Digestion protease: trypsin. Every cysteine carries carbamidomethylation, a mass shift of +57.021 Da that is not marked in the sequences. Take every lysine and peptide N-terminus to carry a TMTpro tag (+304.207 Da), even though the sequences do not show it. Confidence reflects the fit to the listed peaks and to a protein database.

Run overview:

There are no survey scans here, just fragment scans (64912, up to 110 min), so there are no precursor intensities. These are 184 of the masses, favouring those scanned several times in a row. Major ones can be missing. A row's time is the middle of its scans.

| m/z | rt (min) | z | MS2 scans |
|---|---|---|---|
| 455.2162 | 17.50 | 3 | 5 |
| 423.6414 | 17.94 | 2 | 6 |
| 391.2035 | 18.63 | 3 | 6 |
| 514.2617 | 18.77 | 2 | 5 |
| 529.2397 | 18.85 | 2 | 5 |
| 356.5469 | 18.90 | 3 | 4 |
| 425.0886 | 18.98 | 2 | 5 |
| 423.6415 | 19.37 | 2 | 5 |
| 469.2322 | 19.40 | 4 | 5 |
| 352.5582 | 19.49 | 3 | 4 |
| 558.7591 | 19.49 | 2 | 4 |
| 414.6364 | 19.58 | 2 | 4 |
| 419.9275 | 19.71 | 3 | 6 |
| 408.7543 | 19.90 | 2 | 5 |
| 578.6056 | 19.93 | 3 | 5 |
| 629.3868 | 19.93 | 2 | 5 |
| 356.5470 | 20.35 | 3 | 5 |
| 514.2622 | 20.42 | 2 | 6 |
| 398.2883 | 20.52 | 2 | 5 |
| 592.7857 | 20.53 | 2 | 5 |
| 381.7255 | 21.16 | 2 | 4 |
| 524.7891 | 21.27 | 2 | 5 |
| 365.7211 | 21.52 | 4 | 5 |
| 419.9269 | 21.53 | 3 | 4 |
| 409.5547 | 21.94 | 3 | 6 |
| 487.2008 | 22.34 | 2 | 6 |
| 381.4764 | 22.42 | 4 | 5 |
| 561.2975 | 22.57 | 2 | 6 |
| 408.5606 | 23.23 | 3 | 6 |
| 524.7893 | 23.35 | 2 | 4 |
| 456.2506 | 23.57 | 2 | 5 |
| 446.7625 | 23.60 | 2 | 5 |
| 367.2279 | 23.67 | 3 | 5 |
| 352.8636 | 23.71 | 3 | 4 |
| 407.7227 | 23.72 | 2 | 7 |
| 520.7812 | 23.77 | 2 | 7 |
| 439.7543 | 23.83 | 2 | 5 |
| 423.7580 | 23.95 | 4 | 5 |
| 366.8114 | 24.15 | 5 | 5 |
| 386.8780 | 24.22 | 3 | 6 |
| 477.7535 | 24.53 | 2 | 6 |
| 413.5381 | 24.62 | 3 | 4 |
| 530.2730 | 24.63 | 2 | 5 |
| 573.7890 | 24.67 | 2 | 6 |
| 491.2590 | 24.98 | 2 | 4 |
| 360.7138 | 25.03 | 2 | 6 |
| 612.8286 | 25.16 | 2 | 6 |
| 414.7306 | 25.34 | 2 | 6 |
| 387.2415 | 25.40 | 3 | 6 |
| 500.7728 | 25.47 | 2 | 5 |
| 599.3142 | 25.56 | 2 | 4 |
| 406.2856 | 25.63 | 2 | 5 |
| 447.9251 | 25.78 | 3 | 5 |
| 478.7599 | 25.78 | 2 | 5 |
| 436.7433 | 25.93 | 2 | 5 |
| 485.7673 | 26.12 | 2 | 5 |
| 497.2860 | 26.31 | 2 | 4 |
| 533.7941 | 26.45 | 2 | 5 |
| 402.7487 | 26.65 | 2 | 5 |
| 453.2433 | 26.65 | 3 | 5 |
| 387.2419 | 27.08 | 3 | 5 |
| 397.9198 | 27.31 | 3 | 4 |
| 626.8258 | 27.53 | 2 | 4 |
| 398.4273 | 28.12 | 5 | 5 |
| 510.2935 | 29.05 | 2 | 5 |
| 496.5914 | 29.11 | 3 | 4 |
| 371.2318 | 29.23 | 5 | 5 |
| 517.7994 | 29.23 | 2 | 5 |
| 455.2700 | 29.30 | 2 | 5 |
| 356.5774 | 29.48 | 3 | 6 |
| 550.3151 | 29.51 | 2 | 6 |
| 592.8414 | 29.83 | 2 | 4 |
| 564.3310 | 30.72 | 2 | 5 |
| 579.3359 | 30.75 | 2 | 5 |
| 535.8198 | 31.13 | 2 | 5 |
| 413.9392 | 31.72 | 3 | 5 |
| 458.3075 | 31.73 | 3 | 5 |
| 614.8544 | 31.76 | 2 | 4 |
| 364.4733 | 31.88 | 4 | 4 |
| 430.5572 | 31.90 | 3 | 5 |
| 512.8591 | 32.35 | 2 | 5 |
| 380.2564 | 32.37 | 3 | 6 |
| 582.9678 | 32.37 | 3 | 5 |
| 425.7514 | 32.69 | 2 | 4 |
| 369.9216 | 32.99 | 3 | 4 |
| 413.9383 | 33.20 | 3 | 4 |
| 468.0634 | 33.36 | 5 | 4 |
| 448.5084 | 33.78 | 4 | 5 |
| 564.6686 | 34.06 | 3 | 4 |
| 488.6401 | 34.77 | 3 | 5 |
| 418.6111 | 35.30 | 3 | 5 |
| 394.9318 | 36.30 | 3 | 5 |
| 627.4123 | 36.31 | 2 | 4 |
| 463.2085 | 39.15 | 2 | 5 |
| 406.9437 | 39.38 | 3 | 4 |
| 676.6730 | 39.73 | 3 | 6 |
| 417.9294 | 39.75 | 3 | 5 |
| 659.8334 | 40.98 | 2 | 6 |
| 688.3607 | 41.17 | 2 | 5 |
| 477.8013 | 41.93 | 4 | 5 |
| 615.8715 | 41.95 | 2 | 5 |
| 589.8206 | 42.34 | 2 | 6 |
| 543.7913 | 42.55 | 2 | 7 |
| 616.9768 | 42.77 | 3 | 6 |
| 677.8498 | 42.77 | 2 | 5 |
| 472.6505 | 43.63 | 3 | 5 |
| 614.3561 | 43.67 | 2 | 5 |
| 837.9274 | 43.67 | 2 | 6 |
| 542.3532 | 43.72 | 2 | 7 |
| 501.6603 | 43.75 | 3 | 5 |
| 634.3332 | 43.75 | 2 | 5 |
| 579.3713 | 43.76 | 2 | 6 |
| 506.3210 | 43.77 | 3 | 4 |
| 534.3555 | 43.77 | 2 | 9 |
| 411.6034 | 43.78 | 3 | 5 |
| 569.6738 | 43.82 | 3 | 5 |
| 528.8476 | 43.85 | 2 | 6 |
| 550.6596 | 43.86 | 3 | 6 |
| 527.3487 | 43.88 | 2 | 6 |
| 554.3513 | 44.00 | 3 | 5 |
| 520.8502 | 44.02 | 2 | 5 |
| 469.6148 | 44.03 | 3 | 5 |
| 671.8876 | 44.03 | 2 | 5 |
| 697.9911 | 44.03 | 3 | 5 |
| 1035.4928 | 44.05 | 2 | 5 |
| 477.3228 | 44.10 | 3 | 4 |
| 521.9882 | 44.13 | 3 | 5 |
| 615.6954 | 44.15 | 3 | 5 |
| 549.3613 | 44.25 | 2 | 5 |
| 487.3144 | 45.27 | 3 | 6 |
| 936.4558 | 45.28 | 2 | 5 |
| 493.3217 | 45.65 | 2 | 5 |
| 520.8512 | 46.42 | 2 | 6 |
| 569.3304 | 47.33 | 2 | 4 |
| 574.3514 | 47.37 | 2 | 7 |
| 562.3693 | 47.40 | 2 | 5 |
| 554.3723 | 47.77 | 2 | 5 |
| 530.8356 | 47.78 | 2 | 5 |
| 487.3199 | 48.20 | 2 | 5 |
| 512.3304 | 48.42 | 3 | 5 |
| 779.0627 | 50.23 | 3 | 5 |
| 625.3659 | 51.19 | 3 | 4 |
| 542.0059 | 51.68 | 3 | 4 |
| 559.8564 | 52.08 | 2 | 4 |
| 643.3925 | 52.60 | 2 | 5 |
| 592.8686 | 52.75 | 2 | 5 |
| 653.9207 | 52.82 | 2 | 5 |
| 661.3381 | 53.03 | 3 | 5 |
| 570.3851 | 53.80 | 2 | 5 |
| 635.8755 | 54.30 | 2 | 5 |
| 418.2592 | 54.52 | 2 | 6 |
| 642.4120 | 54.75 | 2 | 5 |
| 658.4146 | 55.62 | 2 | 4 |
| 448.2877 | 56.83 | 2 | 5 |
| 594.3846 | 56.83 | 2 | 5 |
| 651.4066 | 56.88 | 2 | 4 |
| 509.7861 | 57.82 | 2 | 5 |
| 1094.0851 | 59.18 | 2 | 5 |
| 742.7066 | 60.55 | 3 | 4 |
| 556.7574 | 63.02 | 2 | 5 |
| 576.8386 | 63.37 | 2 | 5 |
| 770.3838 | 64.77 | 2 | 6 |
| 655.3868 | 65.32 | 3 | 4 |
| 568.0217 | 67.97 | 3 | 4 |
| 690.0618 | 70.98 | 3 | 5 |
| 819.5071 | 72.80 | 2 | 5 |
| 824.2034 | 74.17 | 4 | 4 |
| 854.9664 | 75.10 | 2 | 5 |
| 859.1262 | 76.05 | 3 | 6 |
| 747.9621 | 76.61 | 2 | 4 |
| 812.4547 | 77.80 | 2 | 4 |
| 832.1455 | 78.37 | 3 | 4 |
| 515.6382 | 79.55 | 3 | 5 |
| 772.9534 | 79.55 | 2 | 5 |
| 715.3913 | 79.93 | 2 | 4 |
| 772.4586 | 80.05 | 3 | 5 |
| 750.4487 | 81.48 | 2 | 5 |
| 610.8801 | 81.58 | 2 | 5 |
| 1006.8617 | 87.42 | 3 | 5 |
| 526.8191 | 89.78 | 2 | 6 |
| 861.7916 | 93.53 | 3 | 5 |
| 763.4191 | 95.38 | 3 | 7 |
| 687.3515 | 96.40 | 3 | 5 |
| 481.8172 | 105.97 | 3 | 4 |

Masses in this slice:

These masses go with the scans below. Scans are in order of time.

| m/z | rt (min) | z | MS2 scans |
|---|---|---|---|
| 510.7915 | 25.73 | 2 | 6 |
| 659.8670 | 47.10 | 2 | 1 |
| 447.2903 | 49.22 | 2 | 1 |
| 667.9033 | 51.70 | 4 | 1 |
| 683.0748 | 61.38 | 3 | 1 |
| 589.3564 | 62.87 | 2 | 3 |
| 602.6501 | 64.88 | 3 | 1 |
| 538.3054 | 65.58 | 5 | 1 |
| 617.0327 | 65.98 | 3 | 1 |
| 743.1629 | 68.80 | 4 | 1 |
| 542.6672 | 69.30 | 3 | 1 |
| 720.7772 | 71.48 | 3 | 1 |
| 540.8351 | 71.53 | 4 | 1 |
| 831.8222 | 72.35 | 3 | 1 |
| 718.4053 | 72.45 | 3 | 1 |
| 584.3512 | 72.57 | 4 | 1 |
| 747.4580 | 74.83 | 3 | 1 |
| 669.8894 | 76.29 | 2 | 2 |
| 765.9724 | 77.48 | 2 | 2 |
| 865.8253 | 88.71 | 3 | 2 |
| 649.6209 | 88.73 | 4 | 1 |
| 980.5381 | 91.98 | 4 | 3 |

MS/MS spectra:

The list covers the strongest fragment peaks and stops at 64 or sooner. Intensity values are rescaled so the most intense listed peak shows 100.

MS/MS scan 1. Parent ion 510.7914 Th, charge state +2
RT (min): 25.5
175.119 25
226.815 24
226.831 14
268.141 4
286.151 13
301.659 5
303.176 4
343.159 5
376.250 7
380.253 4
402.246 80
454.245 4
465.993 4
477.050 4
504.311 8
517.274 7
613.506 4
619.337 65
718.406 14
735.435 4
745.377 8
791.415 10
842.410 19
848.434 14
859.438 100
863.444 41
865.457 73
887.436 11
Fragment ions:
  175.119 y1
  286.151 y3-NH3
  303.176 y3
  343.159 int. QDV
  376.250 b1
  402.246 y4
  504.311 b2
  517.274 y5
  619.337 b3
  718.406 b4
Sequence: AQDVAGR
P(correct): 95%

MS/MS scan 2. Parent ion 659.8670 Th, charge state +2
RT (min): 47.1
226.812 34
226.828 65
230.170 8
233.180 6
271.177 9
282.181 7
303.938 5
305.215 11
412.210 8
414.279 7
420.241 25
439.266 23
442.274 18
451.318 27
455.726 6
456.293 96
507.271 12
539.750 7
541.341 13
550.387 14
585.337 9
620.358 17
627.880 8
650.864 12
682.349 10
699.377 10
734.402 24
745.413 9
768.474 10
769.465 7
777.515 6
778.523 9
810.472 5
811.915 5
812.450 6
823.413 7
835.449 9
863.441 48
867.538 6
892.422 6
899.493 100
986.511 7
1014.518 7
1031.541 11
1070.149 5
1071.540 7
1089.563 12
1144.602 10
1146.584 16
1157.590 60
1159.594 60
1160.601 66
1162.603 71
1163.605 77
Fragment ions:
  271.177 y2-NH3
  282.181 int. PAL
  305.215 tag ion
  420.241 b1
  439.266 y4-NH3
  456.293 y4
  507.271 b2
  585.337 y5
  620.358 b3
  650.864 p-H2O²⁺
  682.349 y6-NH3
  699.377 y6
  734.402 b4
  812.450 y7
  835.449 a5
  863.441 b5
  899.493 y8
  1014.518 b7-NH3
  1031.541 b7
  1144.602 b8
Sequence: DSINEPALR
P(correct): 99%

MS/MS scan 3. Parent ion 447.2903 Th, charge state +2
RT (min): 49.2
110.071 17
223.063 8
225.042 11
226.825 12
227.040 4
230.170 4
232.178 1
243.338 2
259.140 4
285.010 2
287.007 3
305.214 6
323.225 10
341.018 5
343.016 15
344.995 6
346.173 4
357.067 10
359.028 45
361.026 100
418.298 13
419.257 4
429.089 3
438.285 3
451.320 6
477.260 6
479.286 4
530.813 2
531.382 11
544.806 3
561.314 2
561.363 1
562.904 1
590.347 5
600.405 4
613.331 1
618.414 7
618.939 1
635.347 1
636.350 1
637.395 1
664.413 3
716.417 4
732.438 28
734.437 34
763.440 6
Fragment ions: none
Sequence: no confident match

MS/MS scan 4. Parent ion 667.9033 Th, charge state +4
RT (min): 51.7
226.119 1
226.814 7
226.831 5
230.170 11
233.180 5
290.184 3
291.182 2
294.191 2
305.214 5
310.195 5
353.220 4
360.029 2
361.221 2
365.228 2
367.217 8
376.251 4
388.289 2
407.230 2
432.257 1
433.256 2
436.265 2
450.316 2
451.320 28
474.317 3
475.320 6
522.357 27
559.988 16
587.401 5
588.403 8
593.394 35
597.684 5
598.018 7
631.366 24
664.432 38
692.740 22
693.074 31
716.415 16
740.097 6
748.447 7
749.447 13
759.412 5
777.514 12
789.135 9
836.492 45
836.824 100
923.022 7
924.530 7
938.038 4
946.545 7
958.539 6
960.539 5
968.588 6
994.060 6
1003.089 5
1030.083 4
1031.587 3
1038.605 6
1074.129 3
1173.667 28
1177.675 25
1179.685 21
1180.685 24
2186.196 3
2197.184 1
Fragment ions:
  305.214 tag ion
  310.195 b3²⁺
  367.217 b4²⁺
  407.230 b5-NH3²⁺
  451.320 y1
  522.357 y2
  559.988 b10³⁺
  593.394 y3
  597.684 b11³⁺
  598.018 b11³⁺ iso1
  631.366 b12³⁺
  664.432 y4
  692.740 b14³⁺
  693.074 b14³⁺ iso1
  716.415 b15³⁺
  740.097 b16³⁺
  777.514 y5
  938.038 b12-NH3²⁺
  946.545 b12²⁺
  958.539 b6
  968.588 y13²⁺
  1003.089 b13²⁺
  1038.605 b14²⁺
  1074.129 b15²⁺
Sequence: TGRNPQTGKEITIAAAK
P(correct): 99%

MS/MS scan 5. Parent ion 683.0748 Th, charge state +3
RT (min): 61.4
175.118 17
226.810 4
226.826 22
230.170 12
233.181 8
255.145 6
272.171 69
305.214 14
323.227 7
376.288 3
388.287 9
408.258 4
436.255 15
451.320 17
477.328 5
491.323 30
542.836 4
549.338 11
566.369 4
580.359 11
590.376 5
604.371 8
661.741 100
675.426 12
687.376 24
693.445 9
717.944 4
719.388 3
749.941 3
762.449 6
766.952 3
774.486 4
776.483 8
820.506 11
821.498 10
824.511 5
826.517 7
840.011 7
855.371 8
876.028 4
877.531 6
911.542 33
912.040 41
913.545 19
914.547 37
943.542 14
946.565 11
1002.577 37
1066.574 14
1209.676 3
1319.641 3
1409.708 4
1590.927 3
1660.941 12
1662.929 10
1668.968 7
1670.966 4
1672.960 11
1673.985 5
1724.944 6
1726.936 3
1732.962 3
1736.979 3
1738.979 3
Fragment ions:
  305.214 tag ion
  408.258 a1
  436.255 b1
  451.320 y1
  491.323 b3²⁺
  549.338 b2
  580.359 y2
  604.371 b5²⁺
  661.741 p-CH4SO³⁺
  693.445 y3
  717.944 y7-CH4SO²⁺
  749.941 y7²⁺
  776.483 y4-CH4SO
  1002.577 y6-CH4SO
  1066.574 y6
Sequence: MLKPEM(ox)IEK
P(correct): 99%

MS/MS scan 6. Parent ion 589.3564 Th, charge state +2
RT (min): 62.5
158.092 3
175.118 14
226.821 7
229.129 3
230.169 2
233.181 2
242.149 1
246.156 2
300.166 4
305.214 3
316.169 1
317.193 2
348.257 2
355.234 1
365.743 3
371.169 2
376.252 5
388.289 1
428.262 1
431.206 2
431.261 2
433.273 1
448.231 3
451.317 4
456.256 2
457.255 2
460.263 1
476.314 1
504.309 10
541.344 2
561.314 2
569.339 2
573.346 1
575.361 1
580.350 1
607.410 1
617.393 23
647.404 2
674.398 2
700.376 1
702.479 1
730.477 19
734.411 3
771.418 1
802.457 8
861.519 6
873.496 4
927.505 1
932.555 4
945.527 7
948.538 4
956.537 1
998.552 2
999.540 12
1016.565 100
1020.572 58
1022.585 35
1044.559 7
Fragment ions:
  158.092 y1-NH3
  175.118 y1
  229.129 y2-NH3
  242.149 int. GAL
  246.156 y2
  300.166 y3-NH3
  305.214 tag ion
  316.169 int. IMA
  317.193 y3
  348.257 a1
  355.234 int. GALI
  376.252 b1
  431.206 y4-NH3
  433.273 b2
  448.231 y4
  476.314 a3
  504.309 b3
  561.314 y5
  580.350 p-H2O²⁺
  617.393 b4
  674.398 y6
  702.479 a5
  730.477 b5
  802.457 y8
  861.519 b6
  932.555 b7
Sequence: AGALIMAAR
P(correct): 99%

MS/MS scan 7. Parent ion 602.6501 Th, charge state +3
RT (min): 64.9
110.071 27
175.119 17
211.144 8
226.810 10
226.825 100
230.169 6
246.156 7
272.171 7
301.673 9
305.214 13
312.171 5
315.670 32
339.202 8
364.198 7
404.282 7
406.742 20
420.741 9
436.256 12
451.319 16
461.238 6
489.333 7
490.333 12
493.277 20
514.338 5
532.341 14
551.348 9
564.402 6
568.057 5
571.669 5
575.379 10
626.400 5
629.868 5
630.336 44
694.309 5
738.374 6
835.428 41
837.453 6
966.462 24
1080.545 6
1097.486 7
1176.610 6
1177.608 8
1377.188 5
Fragment ions:
  110.071 imm(H)
  175.119 y1
  211.144 int. PL
  246.156 y2
  305.214 tag ion
  315.670 b3²⁺
  364.198 b4²⁺
  420.741 b5²⁺
  436.256 b1
  461.238 int. PSYL
  493.277 b2
  630.336 b3
  738.374 y6
  835.428 y7
  966.462 y8
  1176.610 y10
  1177.608 y10 iso1
Sequence: MGHPLMPSYLEAR
P(correct): 99%

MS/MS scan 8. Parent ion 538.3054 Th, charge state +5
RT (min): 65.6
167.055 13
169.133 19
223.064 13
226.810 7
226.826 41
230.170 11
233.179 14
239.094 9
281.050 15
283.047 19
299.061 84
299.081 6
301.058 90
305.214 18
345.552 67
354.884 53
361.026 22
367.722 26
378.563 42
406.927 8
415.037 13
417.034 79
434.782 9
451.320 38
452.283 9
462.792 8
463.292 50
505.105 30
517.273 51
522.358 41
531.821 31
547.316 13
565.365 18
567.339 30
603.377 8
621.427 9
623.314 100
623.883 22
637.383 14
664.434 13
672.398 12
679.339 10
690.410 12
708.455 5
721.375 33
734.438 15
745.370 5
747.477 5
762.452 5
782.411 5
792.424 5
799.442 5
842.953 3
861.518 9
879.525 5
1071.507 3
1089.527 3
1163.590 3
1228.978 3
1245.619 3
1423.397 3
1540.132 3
Fragment ions:
  305.214 tag ion
  354.884 b4³⁺
  378.563 b5³⁺
  434.782 b2²⁺
  463.292 b3²⁺
  517.273 y8²⁺
  531.821 b4²⁺
  567.339 b5²⁺
  623.314 y10²⁺
  623.883 b6²⁺
  721.375 y12²⁺
  782.411 y6-NH3
  799.442 y6
  1245.619 y10
Sequence: MKGHALPVPDFSPEEIRR
P(correct): 99%

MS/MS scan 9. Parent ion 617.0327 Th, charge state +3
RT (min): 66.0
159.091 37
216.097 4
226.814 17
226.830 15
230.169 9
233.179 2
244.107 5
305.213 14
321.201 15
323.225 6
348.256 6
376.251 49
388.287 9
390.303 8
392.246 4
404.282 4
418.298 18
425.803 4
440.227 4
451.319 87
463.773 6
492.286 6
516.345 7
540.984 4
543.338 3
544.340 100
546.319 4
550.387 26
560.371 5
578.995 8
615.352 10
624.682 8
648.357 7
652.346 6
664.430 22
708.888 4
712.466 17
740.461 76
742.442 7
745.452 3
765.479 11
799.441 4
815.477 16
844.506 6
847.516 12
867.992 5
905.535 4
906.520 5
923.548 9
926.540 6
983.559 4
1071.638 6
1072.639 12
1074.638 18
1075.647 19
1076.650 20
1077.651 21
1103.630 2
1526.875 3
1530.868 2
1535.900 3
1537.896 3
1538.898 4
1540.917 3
Fragment ions:
  159.091 imm(W)
  216.097 int. TN
  244.107 int. WG
  305.213 tag ion
  348.256 a1
  376.251 b1
  440.227 int. PVWG
  451.319 y1
  516.345 a3
  544.340 b3
  550.387 y2
  664.430 y3
  712.466 a5
  740.461 b5
  765.479 y4
  905.535 y6-H2O
  906.520 y6-NH3
  923.548 y6
  926.540 b6
  983.559 b7
Sequence: APAPVWGTTNVK
P(correct): 99%

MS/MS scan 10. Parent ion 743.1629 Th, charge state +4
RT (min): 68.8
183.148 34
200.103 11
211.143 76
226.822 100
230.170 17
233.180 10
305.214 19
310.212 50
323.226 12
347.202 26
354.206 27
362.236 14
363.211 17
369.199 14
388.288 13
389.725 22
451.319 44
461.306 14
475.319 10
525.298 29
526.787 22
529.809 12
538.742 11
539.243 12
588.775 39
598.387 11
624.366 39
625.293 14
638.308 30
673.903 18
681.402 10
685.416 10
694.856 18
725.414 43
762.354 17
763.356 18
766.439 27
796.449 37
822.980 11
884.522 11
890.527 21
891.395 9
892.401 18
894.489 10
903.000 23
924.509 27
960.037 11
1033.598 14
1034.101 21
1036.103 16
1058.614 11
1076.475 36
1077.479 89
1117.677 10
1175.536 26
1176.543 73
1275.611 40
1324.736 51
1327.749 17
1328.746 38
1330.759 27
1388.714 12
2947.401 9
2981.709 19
Fragment ions:
  305.214 tag ion
  362.236 b1
  451.319 y1
  525.298 b2
  598.387 y2
  624.366 b3
  673.903 y6²⁺
  685.416 y3
  725.414 b4
  766.439 y8²⁺
  796.449 b5
  822.980 y9²⁺
  894.489 y10-NH3²⁺
  903.000 y10²⁺
  924.509 b6
Sequence: GYVTAQQICLNANKDSFK
P(correct): 99%

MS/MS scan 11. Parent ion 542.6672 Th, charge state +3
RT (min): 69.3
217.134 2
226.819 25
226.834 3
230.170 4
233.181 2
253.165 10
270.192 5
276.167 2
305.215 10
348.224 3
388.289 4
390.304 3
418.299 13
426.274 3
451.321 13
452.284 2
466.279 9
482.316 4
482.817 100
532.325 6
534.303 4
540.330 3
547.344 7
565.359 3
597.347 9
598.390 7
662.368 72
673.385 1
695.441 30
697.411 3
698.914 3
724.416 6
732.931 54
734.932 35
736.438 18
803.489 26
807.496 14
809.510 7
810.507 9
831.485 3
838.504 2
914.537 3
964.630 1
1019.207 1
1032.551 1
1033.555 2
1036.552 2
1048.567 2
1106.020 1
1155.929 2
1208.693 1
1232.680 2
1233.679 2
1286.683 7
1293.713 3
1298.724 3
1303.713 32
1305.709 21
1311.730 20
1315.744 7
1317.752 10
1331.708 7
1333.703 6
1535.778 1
Fragment ions:
  305.215 tag ion
  348.224 y3²⁺
  390.304 a1
  418.299 b1
  426.274 y4²⁺
  451.321 y1
  466.279 b5²⁺
  482.817 y5²⁺
  540.330 y6²⁺
  547.344 b2
  598.390 y2
  662.368 b3
  695.441 y3
  914.537 b5-NH3
  964.630 y5
  1208.693 y7
Sequence: IEDLRPFK
P(correct): 99%

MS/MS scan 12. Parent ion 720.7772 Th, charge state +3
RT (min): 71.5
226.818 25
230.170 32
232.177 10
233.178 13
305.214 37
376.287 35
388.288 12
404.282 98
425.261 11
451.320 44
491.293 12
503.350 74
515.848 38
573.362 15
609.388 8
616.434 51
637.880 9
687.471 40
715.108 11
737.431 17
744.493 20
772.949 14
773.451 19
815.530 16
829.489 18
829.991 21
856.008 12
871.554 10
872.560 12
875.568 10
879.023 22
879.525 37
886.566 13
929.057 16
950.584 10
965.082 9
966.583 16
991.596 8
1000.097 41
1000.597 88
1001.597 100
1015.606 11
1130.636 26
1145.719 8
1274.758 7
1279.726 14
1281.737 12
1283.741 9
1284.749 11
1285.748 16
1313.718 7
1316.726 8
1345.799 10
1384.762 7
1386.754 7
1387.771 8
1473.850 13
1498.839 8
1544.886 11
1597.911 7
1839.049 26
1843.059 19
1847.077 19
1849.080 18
Fragment ions:
  305.214 tag ion
  376.287 a1
  404.282 b1
  451.320 y1
  503.350 b2
  515.848 y3²⁺
  573.362 y4²⁺
  616.434 b3
  637.880 y5²⁺
  687.471 b4
  715.108 p-NH3³⁺
  737.431 y8²⁺
  744.493 b5
  772.949 y9²⁺
  773.451 y9²⁺ iso1
  815.530 b6
  829.489 y10²⁺
  829.991 y10²⁺ iso1
  879.023 y11²⁺
  879.525 y11²⁺ iso1
  886.566 b7
  1015.606 b8
  1130.636 b9
  1145.719 y4
  1274.758 y5
  1345.799 y6
  1473.850 y8
  1544.886 y9
Sequence: VVLAGAAEDFKK
P(correct): 99%

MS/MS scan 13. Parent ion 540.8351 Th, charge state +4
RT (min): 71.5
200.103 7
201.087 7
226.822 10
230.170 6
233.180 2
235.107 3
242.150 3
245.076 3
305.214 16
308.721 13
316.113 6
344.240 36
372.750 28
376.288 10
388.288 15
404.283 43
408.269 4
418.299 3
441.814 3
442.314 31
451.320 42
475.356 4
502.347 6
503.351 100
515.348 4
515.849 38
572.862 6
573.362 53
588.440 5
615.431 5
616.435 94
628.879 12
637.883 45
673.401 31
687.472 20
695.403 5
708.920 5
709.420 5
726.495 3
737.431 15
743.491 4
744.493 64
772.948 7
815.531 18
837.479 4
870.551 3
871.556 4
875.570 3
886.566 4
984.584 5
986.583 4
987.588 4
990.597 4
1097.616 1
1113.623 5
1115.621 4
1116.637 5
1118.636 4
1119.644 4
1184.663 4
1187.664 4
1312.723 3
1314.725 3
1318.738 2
The same neutral mass as scan 12, at another charge and at about the same time. The peaks in common include scan 12's b6, b7, y1, y3²⁺, y4²⁺, y5²⁺, y8²⁺ and y9²⁺.
Fragment ions:
  200.103 int. AGA
  201.087 int. AE
  242.150 int. LAG
  245.076 int. ED
  305.214 tag ion
  316.113 int. AED
  376.288 a1
  404.283 b1
  442.314 y2²⁺
  451.320 y1
  475.356 a2
  503.351 b2
  515.849 y3²⁺
  573.362 y4²⁺
  588.440 a3
  616.435 b3
  628.879 y5-H2O²⁺
  637.883 y5²⁺
  673.401 y6²⁺
  687.472 b4
  695.403 int. DFK
  708.920 y7²⁺
  709.420 y7²⁺ iso1
  737.431 y8²⁺
  744.493 b5
  772.948 y9²⁺
  815.531 b6
  886.566 b7
Sequence: VVLAGAAEDFKK
P(correct): 99%

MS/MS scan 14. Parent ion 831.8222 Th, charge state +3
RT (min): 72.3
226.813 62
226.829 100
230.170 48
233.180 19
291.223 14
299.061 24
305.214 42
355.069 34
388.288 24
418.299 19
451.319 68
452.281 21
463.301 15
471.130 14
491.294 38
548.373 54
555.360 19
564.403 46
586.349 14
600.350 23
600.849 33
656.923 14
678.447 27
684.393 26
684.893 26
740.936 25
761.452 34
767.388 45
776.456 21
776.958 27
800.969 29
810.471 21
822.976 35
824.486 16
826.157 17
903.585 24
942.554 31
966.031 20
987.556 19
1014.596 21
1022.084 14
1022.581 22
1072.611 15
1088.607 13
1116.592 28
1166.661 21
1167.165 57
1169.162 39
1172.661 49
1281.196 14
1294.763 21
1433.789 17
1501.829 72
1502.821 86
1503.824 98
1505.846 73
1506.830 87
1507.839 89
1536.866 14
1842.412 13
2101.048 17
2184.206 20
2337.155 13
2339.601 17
Fragment ions:
  305.214 tag ion
  451.319 y1
  452.281 b1
  564.403 y2
  600.350 b5²⁺
  600.849 b5²⁺ iso1
  678.447 y3
  684.393 b7²⁺
  684.893 b7²⁺ iso1
  740.936 b8²⁺
  767.388 b4
  776.456 b9²⁺
  776.958 b9²⁺ iso1
  824.486 y4-NH3
  942.554 y5
  1294.763 y9
Sequence: FAEDKPALATYNLK
P(correct): 99%

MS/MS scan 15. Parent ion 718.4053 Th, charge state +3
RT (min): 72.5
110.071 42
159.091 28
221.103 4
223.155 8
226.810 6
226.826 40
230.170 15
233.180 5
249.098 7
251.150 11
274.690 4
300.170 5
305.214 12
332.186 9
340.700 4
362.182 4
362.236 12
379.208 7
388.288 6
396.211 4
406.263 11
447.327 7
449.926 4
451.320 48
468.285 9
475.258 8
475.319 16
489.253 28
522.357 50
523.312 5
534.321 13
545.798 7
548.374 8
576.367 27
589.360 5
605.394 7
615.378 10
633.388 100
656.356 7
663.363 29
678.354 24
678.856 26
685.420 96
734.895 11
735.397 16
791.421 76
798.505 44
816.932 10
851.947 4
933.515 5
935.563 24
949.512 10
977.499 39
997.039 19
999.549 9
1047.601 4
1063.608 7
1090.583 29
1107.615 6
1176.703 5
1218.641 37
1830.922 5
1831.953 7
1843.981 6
Fragment ions:
  110.071 imm(H)
  159.091 imm(W)
  223.155 int. HL-CO
  251.150 int. HL
  300.170 int. WL
  305.214 tag ion
  379.208 int. LQH
  406.263 b1
  451.320 y1
  468.285 y5²⁺
  522.357 y2
  534.321 b2
  663.363 b3
  678.354 b8²⁺
  678.856 b8²⁺ iso1
  685.420 y3
  734.895 b9²⁺
  735.397 b9²⁺ iso1
  791.421 b4
  798.505 y4
  851.947 b11²⁺
  935.563 y5
  949.512 a5
  977.499 b5
  1090.583 b6
  1176.703 y7
  1218.641 b7
Sequence: TQEQWLQHLYAK
P(correct): 99%

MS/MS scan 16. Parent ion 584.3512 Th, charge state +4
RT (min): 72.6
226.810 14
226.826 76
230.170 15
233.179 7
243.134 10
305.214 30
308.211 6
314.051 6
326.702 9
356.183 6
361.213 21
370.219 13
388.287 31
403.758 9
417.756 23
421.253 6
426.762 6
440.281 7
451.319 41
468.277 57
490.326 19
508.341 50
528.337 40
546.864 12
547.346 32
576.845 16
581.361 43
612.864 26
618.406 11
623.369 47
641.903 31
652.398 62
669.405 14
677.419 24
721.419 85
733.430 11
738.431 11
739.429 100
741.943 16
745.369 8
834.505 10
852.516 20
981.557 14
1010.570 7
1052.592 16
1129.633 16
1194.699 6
Fragment ions:
  243.134 int. IE
  305.214 tag ion
  440.281 a1
  451.319 y1
  468.277 b1
  508.341 y2
  528.337 y4²⁺
  576.845 y5-NH3²⁺
  581.361 b2
  623.369 y3
  641.903 y6²⁺
  652.398 b3
  677.419 y7²⁺
  721.419 b4-H2O
  733.430 y8-NH3²⁺
  739.429 b4
  741.943 y8²⁺
  834.505 b5-H2O
  852.516 b5
  981.557 b6
  1052.592 b7
Sequence: YIASIEALNKDGK
P(correct): 99%

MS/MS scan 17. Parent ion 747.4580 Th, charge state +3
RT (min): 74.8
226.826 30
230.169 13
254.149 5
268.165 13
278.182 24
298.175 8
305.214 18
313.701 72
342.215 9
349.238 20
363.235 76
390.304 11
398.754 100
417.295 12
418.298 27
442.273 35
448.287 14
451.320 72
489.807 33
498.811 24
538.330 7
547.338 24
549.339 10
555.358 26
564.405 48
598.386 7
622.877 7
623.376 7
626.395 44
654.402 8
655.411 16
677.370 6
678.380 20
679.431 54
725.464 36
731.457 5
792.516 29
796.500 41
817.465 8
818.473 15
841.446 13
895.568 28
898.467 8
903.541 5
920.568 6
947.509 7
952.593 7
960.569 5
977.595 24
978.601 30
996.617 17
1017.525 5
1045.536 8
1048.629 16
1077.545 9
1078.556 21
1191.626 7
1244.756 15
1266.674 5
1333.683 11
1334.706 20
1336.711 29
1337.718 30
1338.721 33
Fragment ions:
  268.165 int. PVA
  278.182 b2²⁺
  298.175 int. VTP
  305.214 tag ion
  313.701 b3²⁺
  363.235 b4²⁺
  398.754 b5²⁺
  442.273 b1
  448.287 b6²⁺
  451.320 y1
  489.807 b7-H2O²⁺
  498.811 b7²⁺
  538.330 b8-H2O²⁺
  547.338 b8²⁺
  555.358 b2
  564.405 y2
  622.877 y9²⁺
  623.376 y9²⁺ iso1
  626.395 b3
  679.431 y3
  725.464 b4
  792.516 y4
  796.500 b5
  895.568 b6
  903.541 y5-NH3
  920.568 y5
  960.569 y6-NH3
  977.595 y6
  978.601 b7-H2O
  996.617 b7
  1048.629 y7
  1244.756 y9
Sequence: HLAVAVTPVAGQLDLK
P(correct): 99%

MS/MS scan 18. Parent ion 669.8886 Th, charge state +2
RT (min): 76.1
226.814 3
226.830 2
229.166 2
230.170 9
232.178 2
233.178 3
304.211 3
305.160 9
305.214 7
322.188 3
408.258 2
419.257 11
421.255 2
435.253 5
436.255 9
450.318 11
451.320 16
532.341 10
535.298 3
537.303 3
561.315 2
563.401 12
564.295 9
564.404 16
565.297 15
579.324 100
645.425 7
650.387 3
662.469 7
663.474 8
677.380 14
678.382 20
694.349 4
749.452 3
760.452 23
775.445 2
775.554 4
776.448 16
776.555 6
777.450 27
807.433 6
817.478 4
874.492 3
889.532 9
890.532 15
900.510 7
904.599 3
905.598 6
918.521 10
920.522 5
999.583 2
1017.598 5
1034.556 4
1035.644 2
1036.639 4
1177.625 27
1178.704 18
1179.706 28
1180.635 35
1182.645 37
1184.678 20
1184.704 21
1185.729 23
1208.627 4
Fragment ions:
  305.160 y2-NH3
  305.214 tag ion
  322.188 y2
  419.257 b1
  421.255 y3
  532.341 b2
  561.315 y5-H2O
  579.324 y5
  645.425 b3
  694.349 y6
  760.452 b4
  807.433 y7
  817.478 b5
  890.532 a6
  900.510 b6-H2O
  918.521 b6
  920.522 y8
  999.583 b7-H2O
  1017.598 b7
Sequence: NILDGTVFR
P(correct): 99%

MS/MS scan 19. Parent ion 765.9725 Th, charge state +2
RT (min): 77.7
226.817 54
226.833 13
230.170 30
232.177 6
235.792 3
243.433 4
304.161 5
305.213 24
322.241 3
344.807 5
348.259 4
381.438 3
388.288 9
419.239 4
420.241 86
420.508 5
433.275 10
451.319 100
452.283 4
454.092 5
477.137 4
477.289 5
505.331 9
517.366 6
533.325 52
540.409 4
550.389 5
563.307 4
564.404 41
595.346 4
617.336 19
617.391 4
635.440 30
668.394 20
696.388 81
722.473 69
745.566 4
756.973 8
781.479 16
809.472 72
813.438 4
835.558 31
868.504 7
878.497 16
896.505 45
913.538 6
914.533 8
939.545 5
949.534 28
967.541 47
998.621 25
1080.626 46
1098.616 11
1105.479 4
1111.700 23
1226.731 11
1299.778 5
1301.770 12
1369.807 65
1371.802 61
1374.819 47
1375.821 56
Fragment ions:
  305.213 tag ion
  420.241 b1
  451.319 y1
  505.331 a2
  533.325 b2
  564.404 y2
  635.440 y3
  668.394 a3
  696.388 b3
  722.473 y4
  756.973 p-H2O²⁺
  781.479 a4
  809.472 b4
  835.558 y5
  868.504 a5
  878.497 b5-H2O
  896.505 b5
  939.545 a6
  949.534 b6-H2O
  967.541 b6
  998.621 y6
  1080.626 b7
  1111.700 y7
Sequence: DLYLSALK
P(correct): 99%

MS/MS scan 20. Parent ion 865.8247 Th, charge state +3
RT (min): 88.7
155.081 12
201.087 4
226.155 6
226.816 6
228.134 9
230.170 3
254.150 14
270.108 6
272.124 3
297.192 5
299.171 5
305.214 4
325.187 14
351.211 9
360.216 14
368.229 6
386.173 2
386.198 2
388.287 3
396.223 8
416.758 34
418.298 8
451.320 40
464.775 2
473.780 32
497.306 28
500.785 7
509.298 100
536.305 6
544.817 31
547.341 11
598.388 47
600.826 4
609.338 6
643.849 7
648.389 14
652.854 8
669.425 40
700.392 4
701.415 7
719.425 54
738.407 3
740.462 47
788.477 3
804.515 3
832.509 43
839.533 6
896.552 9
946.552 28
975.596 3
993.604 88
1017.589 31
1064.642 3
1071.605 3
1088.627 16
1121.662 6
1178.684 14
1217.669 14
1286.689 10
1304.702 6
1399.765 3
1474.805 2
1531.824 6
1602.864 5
Fragment ions:
  155.081 int. PG
  201.087 int. AE
  228.134 int. LN
  254.150 int. PGV
  272.124 int. AAE
  299.171 int. ALN
  305.214 tag ion
  325.187 int. APGV
  396.223 int. PGVAA
  418.298 b1
  451.320 y1
  497.306 y7²⁺
  547.341 b2
  598.388 y2
  648.389 b3
  669.425 y3
  701.415 b4-H2O
  719.425 b4
  740.462 y4
  804.515 a5
  832.509 b5
  839.533 y5
  896.552 y6
  946.552 b6
  993.604 y7
  1017.589 b7
  1064.642 y8
  1071.605 b8-NH3
  1088.627 b8
  1121.662 y9
  1178.684 y10
  1217.669 b9
  1286.689 b10-H2O
  1304.702 b10
  1399.765 b11-H2O
  1474.805 b12
  1531.824 b13
  1602.864 b14
Sequence: LETALNAAESLGGAPGVAAFK
P(correct): 99%

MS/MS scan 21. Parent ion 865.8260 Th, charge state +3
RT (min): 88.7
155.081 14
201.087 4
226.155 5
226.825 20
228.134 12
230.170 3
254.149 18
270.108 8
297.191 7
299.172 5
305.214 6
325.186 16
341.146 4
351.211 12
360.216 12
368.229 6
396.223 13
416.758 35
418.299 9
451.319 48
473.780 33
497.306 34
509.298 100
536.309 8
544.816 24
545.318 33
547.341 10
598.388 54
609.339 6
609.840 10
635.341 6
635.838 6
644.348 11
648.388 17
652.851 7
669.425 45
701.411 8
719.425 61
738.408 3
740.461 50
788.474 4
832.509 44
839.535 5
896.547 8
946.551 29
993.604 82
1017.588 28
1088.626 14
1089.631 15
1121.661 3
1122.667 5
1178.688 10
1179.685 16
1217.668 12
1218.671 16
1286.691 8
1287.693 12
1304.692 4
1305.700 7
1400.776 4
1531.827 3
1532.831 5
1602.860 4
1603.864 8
The same precursor as scan 20 and at about the same time. Shared peaks include scan 20's y3, y4, y5, y6, y7, y7²⁺, y9 and y10.
Fragment ions:
  155.081 int. PG
  201.087 int. AE
  228.134 int. LN
  254.149 int. PGV
  299.172 int. ALN
  305.214 tag ion
  325.186 int. APGV
  396.223 int. PGVAA
  418.299 b1
  451.319 y1
  497.306 y7²⁺
  547.341 b2
  598.388 y2
  648.388 b3
  669.425 y3
  701.411 b4-H2O
  719.425 b4
  740.461 y4
  832.509 b5
  839.535 y5
  896.547 y6
  946.551 b6
  993.604 y7
  1017.588 b7
  1088.626 b8
  1089.631 b8 iso1
  1121.661 y9
  1178.688 y10
  1217.668 b9
  1218.671 b9 iso1
  1286.691 b10-H2O
  1304.692 b10
  1531.827 b13
  1532.831 b13 iso1
  1602.860 b14
Sequence: LETALNAAESLGGAPGVAAFK
P(correct): 99%

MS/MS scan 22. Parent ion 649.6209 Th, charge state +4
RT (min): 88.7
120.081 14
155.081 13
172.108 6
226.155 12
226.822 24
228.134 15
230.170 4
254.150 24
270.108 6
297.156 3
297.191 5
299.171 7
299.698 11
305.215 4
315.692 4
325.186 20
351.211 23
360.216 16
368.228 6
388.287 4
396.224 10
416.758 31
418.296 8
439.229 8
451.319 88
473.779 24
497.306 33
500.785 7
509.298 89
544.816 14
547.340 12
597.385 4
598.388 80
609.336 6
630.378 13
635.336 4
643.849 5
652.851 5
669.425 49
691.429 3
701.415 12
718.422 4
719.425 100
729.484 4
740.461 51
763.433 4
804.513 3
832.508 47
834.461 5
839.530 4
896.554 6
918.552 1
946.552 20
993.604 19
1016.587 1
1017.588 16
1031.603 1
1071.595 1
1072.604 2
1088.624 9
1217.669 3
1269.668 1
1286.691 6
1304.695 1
Same neutral mass as scan 21, in a different charge state and at about the same time. The peaks in common include scan 21's y1, y2, y3, y4, y5, y6, y7 and y7²⁺.
Fragment ions:
  120.081 imm(F)
  155.081 int. PG
  228.134 int. LN
  254.150 int. PGV
  299.171 int. ALN
  299.698 y2²⁺
  305.215 tag ion
  325.186 int. APGV
  396.224 int. PGVAA
  418.296 b1
  451.319 y1
  497.306 y7²⁺
  547.340 b2
  598.388 y2
  630.378 b3-H2O
  669.425 y3
  691.429 a4
  701.415 b4-H2O
  719.425 b4
  740.461 y4
  804.513 a5
  832.508 b5
  839.530 y5
  896.554 y6
  918.552 a6
  946.552 b6
  993.604 y7
  1017.588 b7
  1071.595 b8-NH3
  1088.624 b8
  1217.669 b9
  1286.691 b10-H2O
  1304.695 b10
Sequence: LETALNAAESLGGAPGVAAFK
P(correct): 99%

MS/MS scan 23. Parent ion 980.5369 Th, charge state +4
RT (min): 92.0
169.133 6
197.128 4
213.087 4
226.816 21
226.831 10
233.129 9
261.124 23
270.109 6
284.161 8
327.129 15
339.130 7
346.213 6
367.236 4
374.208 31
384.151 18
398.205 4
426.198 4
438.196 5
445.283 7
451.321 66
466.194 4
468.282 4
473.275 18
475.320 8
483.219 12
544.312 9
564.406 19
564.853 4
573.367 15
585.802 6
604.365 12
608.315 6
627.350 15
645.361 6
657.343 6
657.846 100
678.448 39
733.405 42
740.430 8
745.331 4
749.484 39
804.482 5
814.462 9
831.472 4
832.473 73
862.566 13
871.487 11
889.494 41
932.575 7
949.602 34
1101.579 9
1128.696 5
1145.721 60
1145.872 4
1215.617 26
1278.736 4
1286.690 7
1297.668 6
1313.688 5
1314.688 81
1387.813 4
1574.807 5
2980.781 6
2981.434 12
Fragment ions:
  169.133 int. VP-CO
  197.128 int. VP
  213.087 int. PN(deam)
  233.129 int. PY-CO
  261.124 int. PY
  270.109 int. GPN(deam)
  284.161 int. PVS
  327.129 int. PN(deam)N
  374.208 int. PYI
  384.151 int. GPN(deam)N
  426.198 int. PN(deam)NV
  451.321 y1
  468.282 int. PVSLA
  473.275 int. VPYI
  475.320 b2
  544.312 int. PYIVA
  564.406 y2
  564.853 y8-NH3²⁺
  573.367 y8²⁺
  604.365 b3
  645.361 int. PYIVAT
  678.448 y3
  733.405 b4
  749.484 y4
  804.482 a5
  814.462 b5-H2O
  832.473 b5
  862.566 y5
  871.487 b6-H2O
  889.494 b6
  932.575 y6-NH3
  949.602 y6
  1101.579 b8
  1128.696 y8-NH3
  1145.721 y8
  1215.617 b9
  1286.690 a10
  1297.668 b10-NH3
  1314.688 b10
  1387.813 y11
  1574.807 b12
Sequence: GIEEVGPN(deam)NVPYIVATITSNSAGGQPVSLANLK
P(correct): 95%

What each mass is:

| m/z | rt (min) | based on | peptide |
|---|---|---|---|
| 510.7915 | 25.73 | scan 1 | AQDVAGR |
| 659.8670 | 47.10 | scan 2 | DSINEPALR |
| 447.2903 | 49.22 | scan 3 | unlabelled |
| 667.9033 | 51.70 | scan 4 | TGRNPQTGKEITIAAAK |
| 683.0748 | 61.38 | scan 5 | MLKPEM(ox)IEK |
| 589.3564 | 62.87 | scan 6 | AGALIMAAR |
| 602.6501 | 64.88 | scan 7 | MGHPLMPSYLEAR |
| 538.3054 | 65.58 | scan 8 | MKGHALPVPDFSPEEIRR |
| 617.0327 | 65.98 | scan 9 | APAPVWGTTNVK |
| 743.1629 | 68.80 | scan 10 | GYVTAQQICLNANKDSFK |
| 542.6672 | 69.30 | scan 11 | IEDLRPFK |
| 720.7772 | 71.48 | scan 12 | VVLAGAAEDFKK |
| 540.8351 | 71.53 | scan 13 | VVLAGAAEDFKK |
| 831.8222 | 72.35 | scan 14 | FAEDKPALATYNLK |
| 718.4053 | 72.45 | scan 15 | TQEQWLQHLYAK |
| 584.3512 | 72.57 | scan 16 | YIASIEALNKDGK |
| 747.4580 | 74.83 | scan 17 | HLAVAVTPVAGQLDLK |
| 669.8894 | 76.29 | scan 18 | NILDGTVFR |
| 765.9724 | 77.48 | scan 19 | DLYLSALK |
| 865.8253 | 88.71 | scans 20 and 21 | LETALNAAESLGGAPGVAAFK |
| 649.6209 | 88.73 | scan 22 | LETALNAAESLGGAPGVAAFK |
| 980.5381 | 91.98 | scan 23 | GIEEVGPN(deam)NVPYIVATITSNSAGGQPVSLANLK |